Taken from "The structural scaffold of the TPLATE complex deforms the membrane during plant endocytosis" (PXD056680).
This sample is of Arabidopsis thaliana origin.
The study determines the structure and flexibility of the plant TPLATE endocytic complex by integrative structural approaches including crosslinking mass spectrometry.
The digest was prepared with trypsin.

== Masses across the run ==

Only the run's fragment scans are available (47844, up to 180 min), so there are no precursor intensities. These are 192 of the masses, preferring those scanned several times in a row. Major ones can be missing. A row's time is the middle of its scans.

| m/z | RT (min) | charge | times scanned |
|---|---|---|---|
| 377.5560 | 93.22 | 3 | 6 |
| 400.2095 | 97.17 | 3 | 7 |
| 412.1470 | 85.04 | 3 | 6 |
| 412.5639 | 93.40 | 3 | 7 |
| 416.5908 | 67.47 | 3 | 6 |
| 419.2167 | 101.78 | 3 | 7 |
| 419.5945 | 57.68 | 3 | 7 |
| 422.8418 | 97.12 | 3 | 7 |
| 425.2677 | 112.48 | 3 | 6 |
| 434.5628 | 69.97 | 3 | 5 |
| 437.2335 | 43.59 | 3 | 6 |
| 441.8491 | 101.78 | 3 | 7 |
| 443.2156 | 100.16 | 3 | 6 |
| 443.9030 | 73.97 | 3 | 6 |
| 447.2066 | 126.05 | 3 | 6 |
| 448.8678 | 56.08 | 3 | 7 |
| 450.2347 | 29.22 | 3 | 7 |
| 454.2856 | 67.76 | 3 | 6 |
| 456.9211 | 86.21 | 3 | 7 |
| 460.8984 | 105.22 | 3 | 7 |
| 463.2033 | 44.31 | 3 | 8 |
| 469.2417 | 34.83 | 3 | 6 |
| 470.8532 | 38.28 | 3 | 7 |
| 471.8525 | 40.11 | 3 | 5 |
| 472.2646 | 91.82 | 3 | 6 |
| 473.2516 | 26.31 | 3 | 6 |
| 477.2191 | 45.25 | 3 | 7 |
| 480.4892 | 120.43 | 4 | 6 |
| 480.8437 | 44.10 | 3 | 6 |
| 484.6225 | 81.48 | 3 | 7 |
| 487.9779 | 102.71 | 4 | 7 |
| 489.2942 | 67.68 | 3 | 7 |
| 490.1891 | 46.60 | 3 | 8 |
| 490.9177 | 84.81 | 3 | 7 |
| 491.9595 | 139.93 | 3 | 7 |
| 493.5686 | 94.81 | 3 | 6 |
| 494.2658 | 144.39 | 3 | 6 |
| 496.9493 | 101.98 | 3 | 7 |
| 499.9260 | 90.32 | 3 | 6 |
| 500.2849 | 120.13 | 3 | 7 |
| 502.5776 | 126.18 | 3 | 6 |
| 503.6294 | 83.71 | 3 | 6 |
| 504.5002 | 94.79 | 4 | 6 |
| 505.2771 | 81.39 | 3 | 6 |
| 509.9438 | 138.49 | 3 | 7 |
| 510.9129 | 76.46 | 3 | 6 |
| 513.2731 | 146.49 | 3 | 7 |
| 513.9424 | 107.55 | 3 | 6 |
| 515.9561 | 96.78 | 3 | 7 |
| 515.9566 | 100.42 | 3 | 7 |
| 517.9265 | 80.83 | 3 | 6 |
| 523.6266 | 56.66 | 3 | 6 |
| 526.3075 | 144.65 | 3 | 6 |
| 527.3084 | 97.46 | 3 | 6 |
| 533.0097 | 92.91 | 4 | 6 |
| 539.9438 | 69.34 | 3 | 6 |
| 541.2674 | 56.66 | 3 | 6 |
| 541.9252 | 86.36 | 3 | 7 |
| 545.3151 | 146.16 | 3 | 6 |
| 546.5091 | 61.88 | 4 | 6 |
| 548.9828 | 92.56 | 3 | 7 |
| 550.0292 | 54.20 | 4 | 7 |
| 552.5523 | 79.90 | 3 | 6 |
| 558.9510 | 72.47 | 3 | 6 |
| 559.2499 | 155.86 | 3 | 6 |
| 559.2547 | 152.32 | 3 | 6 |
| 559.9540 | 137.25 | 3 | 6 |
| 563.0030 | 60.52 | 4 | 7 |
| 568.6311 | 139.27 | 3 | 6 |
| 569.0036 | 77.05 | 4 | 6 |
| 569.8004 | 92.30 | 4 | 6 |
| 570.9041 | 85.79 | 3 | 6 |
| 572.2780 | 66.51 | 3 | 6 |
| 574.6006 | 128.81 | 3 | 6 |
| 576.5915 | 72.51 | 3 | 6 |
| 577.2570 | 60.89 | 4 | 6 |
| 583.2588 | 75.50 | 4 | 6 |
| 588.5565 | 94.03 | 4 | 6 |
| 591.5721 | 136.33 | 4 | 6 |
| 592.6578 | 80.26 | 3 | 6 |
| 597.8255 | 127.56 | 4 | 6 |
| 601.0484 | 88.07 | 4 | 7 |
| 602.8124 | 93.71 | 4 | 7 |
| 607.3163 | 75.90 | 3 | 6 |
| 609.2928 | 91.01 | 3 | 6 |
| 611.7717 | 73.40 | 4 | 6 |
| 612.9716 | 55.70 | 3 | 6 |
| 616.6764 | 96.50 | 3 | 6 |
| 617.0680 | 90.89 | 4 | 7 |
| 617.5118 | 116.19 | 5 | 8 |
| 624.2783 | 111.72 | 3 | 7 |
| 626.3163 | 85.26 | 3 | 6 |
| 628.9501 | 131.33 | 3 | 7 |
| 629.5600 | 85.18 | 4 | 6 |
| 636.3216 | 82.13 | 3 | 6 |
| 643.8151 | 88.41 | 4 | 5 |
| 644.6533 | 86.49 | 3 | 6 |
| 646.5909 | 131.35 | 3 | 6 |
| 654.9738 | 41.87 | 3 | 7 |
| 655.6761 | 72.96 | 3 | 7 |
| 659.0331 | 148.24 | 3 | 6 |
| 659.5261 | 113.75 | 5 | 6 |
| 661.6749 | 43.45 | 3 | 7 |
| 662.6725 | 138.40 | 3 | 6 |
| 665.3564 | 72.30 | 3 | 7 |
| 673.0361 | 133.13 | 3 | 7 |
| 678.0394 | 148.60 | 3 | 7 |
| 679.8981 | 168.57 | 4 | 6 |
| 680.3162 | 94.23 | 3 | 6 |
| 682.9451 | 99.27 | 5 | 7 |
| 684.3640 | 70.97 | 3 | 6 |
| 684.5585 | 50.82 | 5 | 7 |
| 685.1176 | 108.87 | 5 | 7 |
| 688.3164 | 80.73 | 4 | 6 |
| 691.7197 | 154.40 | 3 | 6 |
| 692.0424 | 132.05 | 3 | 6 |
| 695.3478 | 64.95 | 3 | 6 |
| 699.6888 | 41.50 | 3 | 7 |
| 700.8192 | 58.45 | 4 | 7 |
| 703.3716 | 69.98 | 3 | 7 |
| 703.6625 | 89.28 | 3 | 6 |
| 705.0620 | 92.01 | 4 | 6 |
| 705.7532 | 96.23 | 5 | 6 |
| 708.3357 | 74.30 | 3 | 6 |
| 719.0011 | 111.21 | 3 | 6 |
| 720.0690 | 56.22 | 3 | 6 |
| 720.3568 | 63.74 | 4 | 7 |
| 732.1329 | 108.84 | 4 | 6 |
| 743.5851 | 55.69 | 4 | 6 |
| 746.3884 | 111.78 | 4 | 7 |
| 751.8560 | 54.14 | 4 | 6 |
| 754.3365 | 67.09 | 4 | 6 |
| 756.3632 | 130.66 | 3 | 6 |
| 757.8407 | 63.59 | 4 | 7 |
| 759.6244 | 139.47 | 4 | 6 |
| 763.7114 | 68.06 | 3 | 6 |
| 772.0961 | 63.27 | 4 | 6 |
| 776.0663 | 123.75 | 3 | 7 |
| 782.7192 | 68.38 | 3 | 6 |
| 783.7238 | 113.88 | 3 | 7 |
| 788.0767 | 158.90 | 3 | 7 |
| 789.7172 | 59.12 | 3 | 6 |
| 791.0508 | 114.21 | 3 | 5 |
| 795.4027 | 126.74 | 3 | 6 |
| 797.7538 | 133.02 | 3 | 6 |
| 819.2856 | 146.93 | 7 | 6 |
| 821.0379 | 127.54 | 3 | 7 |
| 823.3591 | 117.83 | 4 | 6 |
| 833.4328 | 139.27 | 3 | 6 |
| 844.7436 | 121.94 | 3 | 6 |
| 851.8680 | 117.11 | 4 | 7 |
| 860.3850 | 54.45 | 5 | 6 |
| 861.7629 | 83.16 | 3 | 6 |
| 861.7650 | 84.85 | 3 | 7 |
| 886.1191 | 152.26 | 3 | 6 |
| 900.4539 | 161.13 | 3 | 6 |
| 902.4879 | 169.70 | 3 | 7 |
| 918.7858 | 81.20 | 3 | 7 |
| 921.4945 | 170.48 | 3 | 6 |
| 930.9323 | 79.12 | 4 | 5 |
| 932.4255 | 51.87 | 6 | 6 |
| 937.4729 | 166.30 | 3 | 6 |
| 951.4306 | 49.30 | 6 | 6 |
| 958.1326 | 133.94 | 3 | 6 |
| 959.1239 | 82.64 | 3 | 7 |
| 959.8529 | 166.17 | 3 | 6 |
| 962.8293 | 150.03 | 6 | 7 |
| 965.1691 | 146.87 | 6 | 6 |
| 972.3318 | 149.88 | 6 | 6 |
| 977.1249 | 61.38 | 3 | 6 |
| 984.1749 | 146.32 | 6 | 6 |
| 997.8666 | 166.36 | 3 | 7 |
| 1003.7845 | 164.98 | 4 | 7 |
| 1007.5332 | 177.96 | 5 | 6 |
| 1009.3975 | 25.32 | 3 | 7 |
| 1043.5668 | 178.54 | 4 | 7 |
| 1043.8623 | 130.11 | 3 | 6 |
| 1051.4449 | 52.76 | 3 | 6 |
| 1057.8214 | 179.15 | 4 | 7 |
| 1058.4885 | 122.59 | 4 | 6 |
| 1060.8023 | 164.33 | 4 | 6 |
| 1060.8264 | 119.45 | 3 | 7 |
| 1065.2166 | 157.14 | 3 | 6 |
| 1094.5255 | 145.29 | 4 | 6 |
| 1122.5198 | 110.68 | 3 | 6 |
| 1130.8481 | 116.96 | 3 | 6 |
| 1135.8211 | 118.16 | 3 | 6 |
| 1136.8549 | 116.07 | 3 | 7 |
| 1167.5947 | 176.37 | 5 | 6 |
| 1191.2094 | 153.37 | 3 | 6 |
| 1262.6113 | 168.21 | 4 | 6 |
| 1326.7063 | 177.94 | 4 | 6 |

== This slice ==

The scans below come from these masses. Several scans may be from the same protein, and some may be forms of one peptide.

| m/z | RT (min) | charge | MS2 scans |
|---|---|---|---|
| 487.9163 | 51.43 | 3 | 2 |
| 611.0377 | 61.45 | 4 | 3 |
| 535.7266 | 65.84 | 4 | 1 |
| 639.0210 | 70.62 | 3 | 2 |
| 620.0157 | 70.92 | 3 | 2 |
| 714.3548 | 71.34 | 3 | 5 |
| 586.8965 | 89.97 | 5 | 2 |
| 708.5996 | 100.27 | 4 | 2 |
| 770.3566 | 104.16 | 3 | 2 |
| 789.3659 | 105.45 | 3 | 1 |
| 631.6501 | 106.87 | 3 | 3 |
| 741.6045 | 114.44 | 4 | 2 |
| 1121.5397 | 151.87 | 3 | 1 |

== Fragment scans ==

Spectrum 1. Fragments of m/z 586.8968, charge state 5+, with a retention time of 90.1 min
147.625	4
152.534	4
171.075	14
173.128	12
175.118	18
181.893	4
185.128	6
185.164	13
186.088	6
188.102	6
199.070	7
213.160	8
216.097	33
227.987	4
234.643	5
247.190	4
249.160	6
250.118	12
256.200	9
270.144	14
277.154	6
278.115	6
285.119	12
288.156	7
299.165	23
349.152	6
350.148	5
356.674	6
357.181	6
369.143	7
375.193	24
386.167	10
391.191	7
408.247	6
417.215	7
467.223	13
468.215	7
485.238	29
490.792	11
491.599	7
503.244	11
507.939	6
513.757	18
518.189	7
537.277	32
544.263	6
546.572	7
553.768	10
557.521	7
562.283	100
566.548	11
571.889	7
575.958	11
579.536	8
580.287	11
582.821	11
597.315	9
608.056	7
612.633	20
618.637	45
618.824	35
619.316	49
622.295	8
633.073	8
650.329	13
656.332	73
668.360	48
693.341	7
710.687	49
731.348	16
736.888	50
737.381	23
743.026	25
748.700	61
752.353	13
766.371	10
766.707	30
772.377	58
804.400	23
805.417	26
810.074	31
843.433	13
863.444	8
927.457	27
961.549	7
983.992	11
Ranking: {"TNSTVLANYIEDHHVLPGSGIDEHRR": "almost certain, 99%"}
Protein: Uncharacterized protein (AXX17_At3g44550, A0A178V8C7)
Matched peaks: y1 at 175.118; int. LA at 185.128; int. VL-28 at 185.164; int. AN at 186.088; a2 at 188.102; b2-17 at 199.070; int. VL at 213.160; b2 at 216.097; y3^2 at 234.643; int. YI-28 at 249.160; int. NY-28 at 250.118; int. STV-18 at 270.144; int. YI at 277.154; int. NY at 278.115; b3-18 at 285.119; int. STV at 288.156; y4^2 at 299.165; int. ANY at 349.152; y5^2 at 356.674; y10^3 at 375.193; b4-18 at 386.167; y13^3 at 491.599; b5 at 503.244; y9^2 at 513.757; y14^3 at 537.277; y10-17^2 at 553.768; y10^2 at 562.283; y4 at 597.315; y16^3 at 618.637; y11^2 at 618.824; y17^3 at 656.332; y12^2 at 668.360; y18^3 at 710.687; y13^2 at 736.888; y19^3 at 748.700; y20^3 at 772.377; y14^2 at 805.417; y21^3 at 810.074; y16^2 at 927.457; y17^2 at 983.992

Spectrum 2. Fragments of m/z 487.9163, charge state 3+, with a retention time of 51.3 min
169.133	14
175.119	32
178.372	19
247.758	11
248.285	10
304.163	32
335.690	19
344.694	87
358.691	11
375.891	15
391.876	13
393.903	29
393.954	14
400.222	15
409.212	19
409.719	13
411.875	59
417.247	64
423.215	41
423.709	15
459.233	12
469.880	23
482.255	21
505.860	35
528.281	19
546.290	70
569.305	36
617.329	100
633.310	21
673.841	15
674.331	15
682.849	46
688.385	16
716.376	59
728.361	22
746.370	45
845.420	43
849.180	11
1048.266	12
Ranking: {"PVRESFEAELER": "almost certain, 99%"}
Protein: Uncharacterized protein (AXX17_At3g44550, A0A178V8C7)
Matched peaks: a2 at 169.133; y1 at 175.119; y2 at 304.163; b6^2 at 358.691; y3-17 at 400.222; y3 at 417.247; b7^2 at 423.215; y4-18 at 528.281; y4 at 546.290; b5 at 569.305; y5 at 617.329; y10^2 at 633.310; y11-18^2 at 673.841; y11-17^2 at 674.331; y11^2 at 682.849; a6 at 688.385; b6 at 716.376; y6-18 at 728.361; y6 at 746.370; b7 at 845.420

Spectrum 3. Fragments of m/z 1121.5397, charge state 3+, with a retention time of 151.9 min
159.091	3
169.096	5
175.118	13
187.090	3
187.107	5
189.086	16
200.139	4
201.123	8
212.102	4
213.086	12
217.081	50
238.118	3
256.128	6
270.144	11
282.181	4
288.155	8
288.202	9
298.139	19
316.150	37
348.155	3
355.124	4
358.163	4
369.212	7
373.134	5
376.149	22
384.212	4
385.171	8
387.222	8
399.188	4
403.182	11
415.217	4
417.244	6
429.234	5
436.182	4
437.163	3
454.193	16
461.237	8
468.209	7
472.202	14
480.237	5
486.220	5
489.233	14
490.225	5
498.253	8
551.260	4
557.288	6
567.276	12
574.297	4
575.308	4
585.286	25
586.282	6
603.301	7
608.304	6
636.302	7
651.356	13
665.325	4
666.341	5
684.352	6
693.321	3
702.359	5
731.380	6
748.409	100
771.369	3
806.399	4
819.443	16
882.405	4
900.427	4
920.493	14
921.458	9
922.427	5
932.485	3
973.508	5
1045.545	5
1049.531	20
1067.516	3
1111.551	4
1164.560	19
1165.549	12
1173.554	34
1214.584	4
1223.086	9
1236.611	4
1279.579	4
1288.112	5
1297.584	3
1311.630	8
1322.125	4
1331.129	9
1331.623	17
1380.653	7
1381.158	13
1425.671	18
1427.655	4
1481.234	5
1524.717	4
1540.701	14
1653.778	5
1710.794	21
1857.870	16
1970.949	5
Ranking: {"SEVSSIVSEVPDYLFGLDNFDETAPPHELR": "almost certain, 99%"}
Protein: AT4g05150/C17L7_70 (At4g05150, Q940N7)
Matched peaks: int. AP at 169.096; y1 at 175.118; int. VS at 187.107; a2 at 189.086; int. SI at 201.123; int. PD at 213.086; b2 at 217.081; int. TAP at 270.144; a3 at 288.155; y2 at 288.202; b3-18 at 298.139; b3 at 316.150; int. PDY at 376.149; b4-18 at 385.171; int. VSSI at 387.222; int. ETAP at 399.188; b4 at 403.182; int. VSEV at 415.217; y3 at 417.244; int. IVSE at 429.234; b5-18 at 472.202; int. PDYL at 489.233; int. LDNF at 490.225; int. PPHEL at 574.297; b6-18 at 585.286; b6 at 603.301; int. PDYLF at 636.302; y5 at 651.356; b7-18 at 684.352; int. PDYLFG at 693.321; b7 at 702.359; y6-17 at 731.380; y6 at 748.409; y7 at 819.443; b9-18 at 900.427; y8 at 920.493; y9 at 1049.531; y18^2 at 1067.516; y10 at 1164.560; y20^2 at 1173.554; y21-17^2 at 1214.584; y21^2 at 1223.086; y11 at 1311.630; y23-18^2 at 1322.125; y23^2 at 1331.129; y23^2 M+1 at 1331.623; y24^2 at 1380.653; y24^2 M+1 at 1381.158; y12 at 1425.671; y13 at 1540.701; y14 at 1653.778; y15 at 1710.794; y16 at 1857.870; y17 at 1970.949

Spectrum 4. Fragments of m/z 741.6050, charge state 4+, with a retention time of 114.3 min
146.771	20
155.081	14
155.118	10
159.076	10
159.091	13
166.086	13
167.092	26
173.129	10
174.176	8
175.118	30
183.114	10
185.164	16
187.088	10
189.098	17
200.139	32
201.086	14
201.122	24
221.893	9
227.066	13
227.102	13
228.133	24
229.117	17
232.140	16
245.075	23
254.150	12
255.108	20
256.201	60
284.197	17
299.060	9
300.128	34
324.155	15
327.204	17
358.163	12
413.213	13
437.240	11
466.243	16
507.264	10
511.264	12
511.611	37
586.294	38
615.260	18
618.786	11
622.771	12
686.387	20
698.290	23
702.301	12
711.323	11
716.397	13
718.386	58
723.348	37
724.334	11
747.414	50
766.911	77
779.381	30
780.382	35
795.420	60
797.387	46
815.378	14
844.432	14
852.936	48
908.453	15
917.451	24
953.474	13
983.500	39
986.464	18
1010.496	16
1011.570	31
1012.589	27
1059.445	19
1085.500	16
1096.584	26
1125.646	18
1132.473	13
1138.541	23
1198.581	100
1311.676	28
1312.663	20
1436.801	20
Ranking: {"IDEEQTVEDAEDGPPELLFIHGGHTSK": "almost certain, 99%"}
Protein: Histone-binding protein MSI1 (MSI1, O22467)
Matched peaks: a2 at 201.122; b2 at 229.117; int. PPE at 324.155; b3 at 358.163; int. PPEL at 437.240; y5-18 at 511.264; y14^3 at 511.611; y6 at 586.294; b5 at 615.260; b6-18 at 698.290; y13^2 at 718.386; y7 at 723.348; y14^2 at 766.911; y15^2 at 795.420; b7 at 815.378; y16-17^2 at 844.432; y16^2 at 852.936; y17-18^2 at 908.453; y17^2 at 917.451; y9 at 983.500; y19^2 at 1010.496; b9 at 1059.445; y10 at 1096.584

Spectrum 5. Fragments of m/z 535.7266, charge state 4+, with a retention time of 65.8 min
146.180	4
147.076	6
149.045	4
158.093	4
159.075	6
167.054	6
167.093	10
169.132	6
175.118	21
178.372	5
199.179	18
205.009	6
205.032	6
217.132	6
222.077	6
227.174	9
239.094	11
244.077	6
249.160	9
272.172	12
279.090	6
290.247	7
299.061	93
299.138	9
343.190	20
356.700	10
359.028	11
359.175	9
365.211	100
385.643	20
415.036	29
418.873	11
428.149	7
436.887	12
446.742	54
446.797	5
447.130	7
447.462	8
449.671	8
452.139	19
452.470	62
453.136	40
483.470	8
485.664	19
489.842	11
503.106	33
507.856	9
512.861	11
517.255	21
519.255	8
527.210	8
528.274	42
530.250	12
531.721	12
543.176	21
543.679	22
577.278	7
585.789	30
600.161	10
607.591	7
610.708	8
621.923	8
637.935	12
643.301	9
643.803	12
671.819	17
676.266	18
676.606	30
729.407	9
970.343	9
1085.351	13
Ranking: {"LYQNPEGDDYYPFGRPR + an iron(III) ion in place of three protons (+52.911 Da) (site open)": "highly likely, 90%"}
Protein: Uncharacterized protein (AXX17_At3g44550, A0A178V8C7)
Matched peaks: y1-17 at 158.093; y1 at 175.118; a2 at 249.160; y2 at 272.172; y6-17^2 at 356.700; y6^2 at 365.211; y7^2 at 446.742; b4 at 519.255; y8^2 at 528.274; y9-17^2 at 577.278; y9^2 at 585.789; y10^2 at 643.301; y10^2 M+1 at 643.803; y11^2 at 671.819; y16^3 at 676.266; y16^3 M+1 at 676.606; y6 at 729.407

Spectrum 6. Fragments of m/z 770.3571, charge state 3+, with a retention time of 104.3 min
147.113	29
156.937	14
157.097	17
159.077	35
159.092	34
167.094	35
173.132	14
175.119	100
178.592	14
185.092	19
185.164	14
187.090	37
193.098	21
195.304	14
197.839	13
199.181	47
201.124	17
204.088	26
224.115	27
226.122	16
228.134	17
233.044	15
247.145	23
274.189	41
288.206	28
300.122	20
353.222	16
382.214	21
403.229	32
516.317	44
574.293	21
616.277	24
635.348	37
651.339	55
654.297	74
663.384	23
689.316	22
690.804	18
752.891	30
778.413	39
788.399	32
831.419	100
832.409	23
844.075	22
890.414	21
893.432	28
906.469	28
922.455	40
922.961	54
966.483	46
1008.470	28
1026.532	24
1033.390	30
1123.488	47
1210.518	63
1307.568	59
Ranking: {"VFEQQGIEAPSDDDDFIEVR": "almost certain, 99%"}
Protein: Uncharacterized protein (AXX17_At3g44550, A0A178V8C7)
Matched peaks: y1 at 175.119; b2 at 247.145; y2 at 274.189; int. PSD at 300.122; y3 at 403.229; y4 at 516.317; y11^2 at 654.297; y5 at 663.384; b6 at 689.316; y6 at 778.413; y7 at 893.432; y8 at 1008.470; y9 at 1123.488; y10 at 1210.518; y11 at 1307.568

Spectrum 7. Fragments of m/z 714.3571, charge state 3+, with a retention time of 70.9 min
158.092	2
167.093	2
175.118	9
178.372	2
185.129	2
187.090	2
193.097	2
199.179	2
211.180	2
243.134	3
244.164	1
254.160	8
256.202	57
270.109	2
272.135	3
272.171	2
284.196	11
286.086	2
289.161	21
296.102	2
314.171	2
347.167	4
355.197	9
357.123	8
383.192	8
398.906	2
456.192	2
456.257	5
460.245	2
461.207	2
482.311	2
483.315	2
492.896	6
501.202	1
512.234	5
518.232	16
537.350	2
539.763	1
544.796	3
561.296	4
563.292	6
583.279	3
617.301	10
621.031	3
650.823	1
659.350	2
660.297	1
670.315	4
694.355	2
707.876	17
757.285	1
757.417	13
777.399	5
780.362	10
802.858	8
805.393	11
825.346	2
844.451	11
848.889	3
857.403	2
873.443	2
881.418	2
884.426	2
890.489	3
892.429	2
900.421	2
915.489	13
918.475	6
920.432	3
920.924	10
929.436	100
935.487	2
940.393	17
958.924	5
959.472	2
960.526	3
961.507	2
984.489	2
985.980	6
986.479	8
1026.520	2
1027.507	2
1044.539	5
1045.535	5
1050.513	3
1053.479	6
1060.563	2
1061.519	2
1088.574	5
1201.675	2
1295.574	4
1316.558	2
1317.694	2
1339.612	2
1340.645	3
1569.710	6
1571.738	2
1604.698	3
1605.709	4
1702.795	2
Ranking: {"(+57.02)-ILPRPPDNQLC(+57.02)YVGGDNR": "highly likely, 85%"}
Protein: AT4g05150/C17L7_70 (At4g05150, Q940N7)
Matched peaks: y1-17 at 158.092; y1 at 175.118; int. PR at 254.160; a2 at 256.202; y2-17 at 272.135; b2 at 284.196; y2 at 289.161; y4 at 461.207; y5-17 at 501.202; y5 at 518.232; b4 at 537.350; b9^2 at 544.796; int. PRPPD at 563.292; y6 at 617.301; y7 at 780.362; y14^2 at 802.858; y16-18^2 at 920.432; y16-17^2 at 920.924; y16^2 at 929.436; y8 at 940.393; b8 at 960.526; y17^2 at 985.980; y17^2 M+1 at 986.479; y9 at 1053.479; b9 at 1088.574; b10 at 1201.675; y11 at 1295.574; y14 at 1604.698; y14 M+1 at 1605.709

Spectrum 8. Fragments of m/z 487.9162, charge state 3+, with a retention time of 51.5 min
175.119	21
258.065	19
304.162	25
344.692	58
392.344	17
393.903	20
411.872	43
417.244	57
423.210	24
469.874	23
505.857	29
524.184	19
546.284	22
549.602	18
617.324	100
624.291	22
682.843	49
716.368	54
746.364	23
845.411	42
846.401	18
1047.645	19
Same precursor as scan 2 and at about the same time. Shared peaks include scan 2's b7^2, y1, y2, y3, y4, y5, y6 and y11^2.
Ranking: {"PVRESFEAELER": "almost certain, 99%"}
Protein: Uncharacterized protein (AXX17_At3g44550, A0A178V8C7)
Matched peaks: y1 at 175.119; y2 at 304.162; y3 at 417.244; b7^2 at 423.210; y4 at 546.284; y5 at 617.324; y11^2 at 682.843; b6 at 716.368; y6 at 746.364; b7 at 845.411

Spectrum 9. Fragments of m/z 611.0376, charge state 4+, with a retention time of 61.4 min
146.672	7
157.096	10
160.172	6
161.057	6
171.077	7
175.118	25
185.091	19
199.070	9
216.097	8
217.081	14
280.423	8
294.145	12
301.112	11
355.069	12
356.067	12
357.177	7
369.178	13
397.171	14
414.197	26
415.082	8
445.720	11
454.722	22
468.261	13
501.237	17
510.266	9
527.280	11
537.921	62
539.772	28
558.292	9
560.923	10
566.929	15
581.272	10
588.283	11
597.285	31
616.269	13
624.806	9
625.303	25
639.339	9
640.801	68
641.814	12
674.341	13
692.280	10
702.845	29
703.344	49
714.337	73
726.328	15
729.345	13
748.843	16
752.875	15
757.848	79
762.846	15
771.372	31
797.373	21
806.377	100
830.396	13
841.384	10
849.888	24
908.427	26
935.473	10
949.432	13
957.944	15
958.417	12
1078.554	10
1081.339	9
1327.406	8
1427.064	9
Ranking: {"LGNELSESPSFSDGLHSSEH(+57.02)VR": "more likely than not, 70%"}
Protein: Uncharacterized protein (AXX17_At3g44550, A0A178V8C7), if the peptide is right
Matched peaks: int. SP-28 at 157.096; y1 at 175.118; int. SP at 185.091; int. SE-18 at 199.070; int. SE at 217.081; int. GNE at 301.112; int. NEL at 357.177; b4-17 at 397.171; b4 at 414.197; y7-18^2 at 445.720; y7^2 at 454.722; y3 at 468.261; b5 at 527.280; y14^3 at 537.921; y9^2 at 539.772; y15^3 at 566.929; y10-18^2 at 588.283; y10^2 at 597.285; y11^2 at 640.801; y12^2 at 714.337; b7-17 at 726.328; y13-18^2 at 748.843; y13^2 at 757.848; y6 at 771.372; y14-18^2 at 797.373; y14^2 at 806.377; b8 at 830.396; y15-17^2 at 841.384; y15^2 at 849.888; y7 at 908.427; y17-17^2 at 949.432; y17^2 at 957.944; y9 at 1078.554

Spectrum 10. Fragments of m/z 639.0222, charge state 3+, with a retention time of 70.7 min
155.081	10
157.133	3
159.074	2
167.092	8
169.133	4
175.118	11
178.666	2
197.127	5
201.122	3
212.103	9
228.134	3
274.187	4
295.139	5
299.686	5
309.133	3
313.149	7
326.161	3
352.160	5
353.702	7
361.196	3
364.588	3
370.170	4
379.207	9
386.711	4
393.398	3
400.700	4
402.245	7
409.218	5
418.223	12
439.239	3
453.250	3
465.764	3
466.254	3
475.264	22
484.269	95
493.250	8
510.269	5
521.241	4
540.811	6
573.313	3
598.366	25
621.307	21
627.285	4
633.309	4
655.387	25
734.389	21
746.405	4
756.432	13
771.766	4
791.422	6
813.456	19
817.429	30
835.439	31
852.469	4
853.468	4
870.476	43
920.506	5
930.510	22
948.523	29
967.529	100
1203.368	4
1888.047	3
Ranking: {"ALH(+57.02)NQITLPGGTGPVQVR": "about even, 40%", "(+57.02)-ALHNQITLPGGTGPVQVR": "less likely, 35%"}
Protein: Flowering time control protein FCA (FCA, O04425), if the peptide is right
Matched peaks, taking the likeliest candidate: int. PG at 155.081; a2 at 157.133; int. GT at 159.074; int. PV-28 at 169.133; y1 at 175.118; int. PV at 197.127; int. PGG at 212.103; int. VQ at 228.134; y2 at 274.187; y5^2 at 299.686; int. PGGT at 313.149; b3-18 at 361.196; int. PGGTG at 370.170; b3 at 379.207; y3 at 402.245; b7-18^2 at 409.218; b7^2 at 418.223; b8-18^2 at 465.764; b8-17^2 at 466.254; y10-18^2 at 475.264; y10^2 at 484.269; b4 at 493.250; y11^2 at 540.811; y5 at 598.366; b5 at 621.307; y6 at 655.387; b6 at 734.389; y7 at 756.432; y8 at 813.456; b7-18 at 817.429; b7 at 835.439; y9-18 at 852.469; y9-18 M+1 at 853.468; y9 at 870.476; b8-18 at 930.510; b8 at 948.523; y10 at 967.529

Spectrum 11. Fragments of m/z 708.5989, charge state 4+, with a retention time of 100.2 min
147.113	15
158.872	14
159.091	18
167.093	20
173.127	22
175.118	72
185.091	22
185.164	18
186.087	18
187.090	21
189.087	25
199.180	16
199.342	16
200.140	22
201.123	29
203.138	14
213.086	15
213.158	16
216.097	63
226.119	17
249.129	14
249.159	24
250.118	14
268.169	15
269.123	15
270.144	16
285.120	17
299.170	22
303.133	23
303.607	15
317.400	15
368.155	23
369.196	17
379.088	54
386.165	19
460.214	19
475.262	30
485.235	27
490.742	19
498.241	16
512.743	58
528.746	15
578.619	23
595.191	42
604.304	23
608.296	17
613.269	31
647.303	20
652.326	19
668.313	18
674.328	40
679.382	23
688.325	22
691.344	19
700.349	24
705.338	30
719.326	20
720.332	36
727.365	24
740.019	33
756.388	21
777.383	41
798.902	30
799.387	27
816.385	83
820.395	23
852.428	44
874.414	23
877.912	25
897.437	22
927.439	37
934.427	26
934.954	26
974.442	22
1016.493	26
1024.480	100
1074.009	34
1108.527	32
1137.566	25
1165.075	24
Against scan 1, the neutral mass is about 99.08 Da lighter. The peaks in common include scan 1's b2 and y1. Shifted by that mass, divided by the ion's charge: scan 1's y4 to 498.241 (y3 here), y10^2 to 512.743 (y9^2 here), y16^2 to 877.912 (y15^2 here).
Ranking: {"TNSTVLANYIEDHHVLPGSGIDEH(+57.02)R": "more likely than not, 70%"}
Protein: Uncharacterized protein (AXX17_At3g44550, A0A178V8C7), if the peptide is right
Matched peaks: y1 at 175.118; b2 at 216.097; b3-18 at 285.120; int. LAN at 299.170; b3 at 303.133; y2 at 369.196; b4-18 at 386.165; b5-18 at 485.235; y3 at 498.241; y9^2 at 512.743; y4 at 613.269; y15^2 at 877.912; b19-17^2 at 1016.493; y9 at 1024.480; y19^2 at 1108.527; y10 at 1137.566; y20^2 at 1165.075

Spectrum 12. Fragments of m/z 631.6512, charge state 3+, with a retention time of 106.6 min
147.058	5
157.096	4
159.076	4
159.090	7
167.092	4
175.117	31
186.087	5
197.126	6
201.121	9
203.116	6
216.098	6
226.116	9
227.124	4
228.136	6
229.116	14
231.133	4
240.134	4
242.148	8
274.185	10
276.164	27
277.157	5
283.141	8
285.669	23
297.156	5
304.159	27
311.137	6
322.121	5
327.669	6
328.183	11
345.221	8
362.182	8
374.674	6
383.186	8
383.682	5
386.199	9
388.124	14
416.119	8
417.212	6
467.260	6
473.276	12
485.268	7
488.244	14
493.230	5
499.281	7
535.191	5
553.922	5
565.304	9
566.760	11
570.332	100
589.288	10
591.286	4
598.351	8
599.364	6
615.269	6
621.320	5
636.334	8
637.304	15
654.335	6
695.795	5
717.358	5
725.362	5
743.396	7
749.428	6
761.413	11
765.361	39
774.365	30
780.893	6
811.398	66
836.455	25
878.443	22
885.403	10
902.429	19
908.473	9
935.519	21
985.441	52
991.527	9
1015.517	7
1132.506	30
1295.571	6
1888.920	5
Ranking: {"(-17.03)-QLHFQQILQGQTPDTR": "highly likely, 90%"}
Protein: GYF domain-containing protein (C24_LOCUS2709, A0A5S9W2N9)
Matched peaks: y1 at 175.117; a2 at 197.126; y2 at 276.164; b3 at 362.182; b6-17^2 at 374.674; b6^2 at 383.186; y4 at 488.244; y5 at 589.288; b5 at 637.304; y6 at 717.358; b6 at 765.361; y7 at 774.365; b7 at 878.443; y8-17 at 885.403; y8 at 902.429; b8 at 991.527; y9 at 1015.517

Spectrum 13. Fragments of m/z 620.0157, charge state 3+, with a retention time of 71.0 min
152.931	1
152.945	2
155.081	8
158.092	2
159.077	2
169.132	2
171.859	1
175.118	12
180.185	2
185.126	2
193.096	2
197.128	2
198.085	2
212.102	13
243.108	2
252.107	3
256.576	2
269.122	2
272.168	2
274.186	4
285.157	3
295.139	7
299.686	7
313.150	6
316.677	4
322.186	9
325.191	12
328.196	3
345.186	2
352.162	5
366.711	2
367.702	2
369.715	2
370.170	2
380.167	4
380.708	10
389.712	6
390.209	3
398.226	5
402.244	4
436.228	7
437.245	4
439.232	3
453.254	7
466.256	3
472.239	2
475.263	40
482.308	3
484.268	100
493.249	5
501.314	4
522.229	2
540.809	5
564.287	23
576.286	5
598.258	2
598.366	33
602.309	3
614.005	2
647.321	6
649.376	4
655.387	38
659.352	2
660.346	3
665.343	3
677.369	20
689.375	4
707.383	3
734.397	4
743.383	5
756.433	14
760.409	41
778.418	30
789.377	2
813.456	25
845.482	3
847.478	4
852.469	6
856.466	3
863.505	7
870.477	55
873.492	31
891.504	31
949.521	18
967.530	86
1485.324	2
Ranking: {"ALHNQITLPGGTGPVQVR": "almost certain, 99%"}
Protein: Flowering time control protein FCA (FCA, O04425)
Matched peaks: int. PG at 155.081; y1-17 at 158.092; int. GT at 159.077; int. PV-28 at 169.132; y1 at 175.118; b2 at 185.126; int. PV at 197.128; int. PGG at 212.102; int. NQ at 243.108; int. HN at 252.107; y2 at 274.186; y5^2 at 299.686; int. PGGT at 313.150; b3 at 322.186; y6^2 at 328.196; y7-18^2 at 369.715; int. PGGTG at 370.170; int. HNQ at 380.167; b7-18^2 at 380.708; b7^2 at 389.712; y8-18^2 at 398.226; y3 at 402.244; b4 at 436.228; b8-18^2 at 437.245; y10-18^2 at 475.263; y10^2 at 484.268; int. LHNQ at 493.249; y4 at 501.314; y11^2 at 540.809; b5 at 564.287; y5 at 598.366; prec-18^3 at 614.005; a6 at 649.376; y6 at 655.387; b6-17 at 660.346; b6 at 677.369; y7 at 756.433; b7-18 at 760.409; b7 at 778.418; y8 at 813.456; y9-18 at 852.469; a8 at 863.505; y9 at 870.477; b8-18 at 873.492; b8 at 891.504; y10-18 at 949.521; y10 at 967.530

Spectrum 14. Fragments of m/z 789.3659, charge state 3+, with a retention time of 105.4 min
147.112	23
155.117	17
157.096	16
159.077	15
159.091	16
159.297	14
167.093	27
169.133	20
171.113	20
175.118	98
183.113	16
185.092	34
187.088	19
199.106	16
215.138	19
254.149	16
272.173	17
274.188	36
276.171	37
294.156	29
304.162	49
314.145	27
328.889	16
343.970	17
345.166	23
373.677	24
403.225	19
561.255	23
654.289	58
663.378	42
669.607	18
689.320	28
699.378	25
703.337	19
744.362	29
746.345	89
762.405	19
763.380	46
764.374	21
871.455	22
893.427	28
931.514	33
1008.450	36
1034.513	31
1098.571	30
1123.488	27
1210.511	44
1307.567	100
Against scan 6, this peptide measures about 57.03 Da heavier. Shared peaks include that scan's y3, y5, y7, y8, y9, y10, y11 and y11^2. Shifted by that mass: that scan's b6 to 746.345.
Ranking: {"(+57.02)-VFEQQGIEAPSDDDDFIEVR": "highly likely, 90%"}
Protein: Uncharacterized protein (AXX17_At3g44550, A0A178V8C7)
Matched peaks: b1 at 157.096; int. GI at 171.113; y1 at 175.118; int. PS at 185.092; y2 at 274.188; a2 at 276.171; b2 at 304.162; int. QQG at 314.145; y3 at 403.225; b4 at 561.255; y11^2 at 654.289; y5 at 663.378; b5 at 689.320; b6 at 746.345; y7 at 893.427; y8 at 1008.450; y9 at 1123.488; y10 at 1210.511; y11 at 1307.567

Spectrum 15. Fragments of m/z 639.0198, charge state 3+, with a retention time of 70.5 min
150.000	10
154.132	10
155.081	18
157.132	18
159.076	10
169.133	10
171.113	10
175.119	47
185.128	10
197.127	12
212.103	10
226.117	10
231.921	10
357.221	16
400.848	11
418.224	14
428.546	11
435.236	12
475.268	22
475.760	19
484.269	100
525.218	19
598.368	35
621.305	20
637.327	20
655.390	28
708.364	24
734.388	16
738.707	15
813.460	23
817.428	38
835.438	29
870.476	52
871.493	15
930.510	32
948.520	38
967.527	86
Compared with scan 13, the neutral mass is about 57.01 Da heavier. Shared peaks include scan 13's b2, y1, y5, y6, y8, y9, y10 and y10^2. Moved by the same mass, divided by the ion's charge: scan 13's b5 to 621.305, b6 to 734.388, b7 to 835.438, b7^2 to 418.224, b8 to 948.520.
Ranking: {"ALH(+57.02)NQITLPGGTGPVQVR": "more likely than not, 65%"}
Protein: Flowering time control protein FCA (FCA, O04425), if the peptide is right
Matched peaks: int. PG at 155.081; a2 at 157.132; int. GT at 159.076; int. PV-28 at 169.133; y1 at 175.119; b2 at 185.128; int. PV at 197.127; int. PGG at 212.103; b7^2 at 418.224; y10-18^2 at 475.268; y10-17^2 at 475.760; y10^2 at 484.269; y5 at 598.368; b5 at 621.305; y6 at 655.390; b6 at 734.388; y8 at 813.460; b7-18 at 817.428; b7 at 835.438; y9 at 870.476; b8-18 at 930.510; b8 at 948.520; y10 at 967.527

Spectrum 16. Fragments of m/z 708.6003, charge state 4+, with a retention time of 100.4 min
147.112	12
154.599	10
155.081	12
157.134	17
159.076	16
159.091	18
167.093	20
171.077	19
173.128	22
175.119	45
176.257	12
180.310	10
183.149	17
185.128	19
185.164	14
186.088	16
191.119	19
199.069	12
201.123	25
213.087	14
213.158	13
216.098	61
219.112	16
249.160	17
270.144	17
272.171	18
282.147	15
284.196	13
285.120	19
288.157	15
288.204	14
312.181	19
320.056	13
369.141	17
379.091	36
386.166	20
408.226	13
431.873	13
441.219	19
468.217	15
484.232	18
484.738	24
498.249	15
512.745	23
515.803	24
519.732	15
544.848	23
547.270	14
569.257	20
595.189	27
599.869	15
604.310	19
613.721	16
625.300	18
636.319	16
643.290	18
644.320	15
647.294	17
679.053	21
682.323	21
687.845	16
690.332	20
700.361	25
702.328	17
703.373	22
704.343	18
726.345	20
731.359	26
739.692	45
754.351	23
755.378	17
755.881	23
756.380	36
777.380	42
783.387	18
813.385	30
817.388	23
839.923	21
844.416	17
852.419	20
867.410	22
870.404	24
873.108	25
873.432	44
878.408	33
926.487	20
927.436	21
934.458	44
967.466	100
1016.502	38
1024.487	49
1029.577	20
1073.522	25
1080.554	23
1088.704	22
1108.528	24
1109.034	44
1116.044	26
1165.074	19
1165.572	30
Ranking: {"TNSTVLANYIEDHH(+57.02)VLPGSGIDEHR": "less likely, 35%", "TNSTVLANYIEDH(+57.02)HVLPGSGIDEHR": "less likely, 30%"}
Protein: Uncharacterized protein (AXX17_At3g44550, A0A178V8C7), if the peptide is right
Matched peaks, taking the likeliest candidate: y1 at 175.119; y4^3 at 186.088; b2-17 at 199.069; b2 at 216.098; int. STV-18 at 270.144; int. VLA at 284.196; b3-18 at 285.120; int. STV at 288.157; y2 at 312.181; b4-18 at 386.166; y3 at 441.219; y9^2 at 484.232; prec-17^4 at 704.343; y6 at 726.345; y13^2 at 755.881; y13^2 M+1 at 756.380; b8-18 at 783.387; y7 at 813.385; b15-18^2 at 867.410; y8 at 870.404; y16^2 at 934.458; y9 at 967.466; b20-17^2 at 1073.522; y10 at 1080.554; y19^2 at 1108.528; y19^2 M+1 at 1109.034; y20^2 at 1165.074; y20^2 M+1 at 1165.572

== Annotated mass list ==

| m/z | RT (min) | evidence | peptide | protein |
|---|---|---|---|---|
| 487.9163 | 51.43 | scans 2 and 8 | PVRESFEAELER | Uncharacterized protein (A0A178V8C7) |
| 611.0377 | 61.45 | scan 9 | LGNELSESPSFSDGLHSSEH(+57.02)VR (uncertain) | Uncharacterized protein (A0A178V8C7), if the peptide is right |
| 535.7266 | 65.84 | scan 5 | LYQNPEGDDYYPFGRPR and an iron(III) ion in place of three protons (+52.911 Da), position not fixed by the fragments | Uncharacterized protein (A0A178V8C7) |
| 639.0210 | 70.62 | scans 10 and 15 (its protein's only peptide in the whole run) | ALH(+57.02)NQITLPGGTGPVQVR (uncertain) | FCA, if the peptide is right (rests on one peptide) |
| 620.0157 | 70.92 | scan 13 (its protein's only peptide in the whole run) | ALHNQITLPGGTGPVQVR | FCA (rests on one peptide) |
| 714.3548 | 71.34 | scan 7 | (+57.02)-ILPRPPDNQLC(+57.02)YVGGDNR | AT4g05150/C17L7_70 (Q940N7) |
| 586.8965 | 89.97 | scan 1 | TNSTVLANYIEDHHVLPGSGIDEHRR | Uncharacterized protein (A0A178V8C7) |
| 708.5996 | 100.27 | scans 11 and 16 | TNSTVLANYIEDHHVLPGSGIDEH(+57.02)R (uncertain) | Uncharacterized protein (A0A178V8C7), if the peptide is right |
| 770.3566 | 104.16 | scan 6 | VFEQQGIEAPSDDDDFIEVR | Uncharacterized protein (A0A178V8C7) |
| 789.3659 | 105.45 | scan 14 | (+57.02)-VFEQQGIEAPSDDDDFIEVR | Uncharacterized protein (A0A178V8C7) |
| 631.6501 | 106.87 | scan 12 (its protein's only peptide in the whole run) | (-17.03)-QLHFQQILQGQTPDTR | GYF domain-containing protein (A0A5S9W2N9) (rests on one peptide) |
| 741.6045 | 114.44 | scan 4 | IDEEQTVEDAEDGPPELLFIHGGHTSK | MSI1 |
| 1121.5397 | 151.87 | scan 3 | SEVSSIVSEVPDYLFGLDNFDETAPPHELR | AT4g05150/C17L7_70 (Q940N7) |

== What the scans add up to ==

- Scans 1, 2, 5, 6, 8 and 14: 4 peptides of Uncharacterized protein (AXX17_At3g44550, A0A178V8C7). These scans cover residues 502-513, 807-823, 868-893 and 1500-1519 of its 2221 residues. Scans 9, 11 and 16 may belong here too.
- Scans 3 and 7: 2 peptides of AT4g05150/C17L7_70 (At4g05150, Q940N7). These scans cover residues 69-86 and 221-250 of its 477 residues.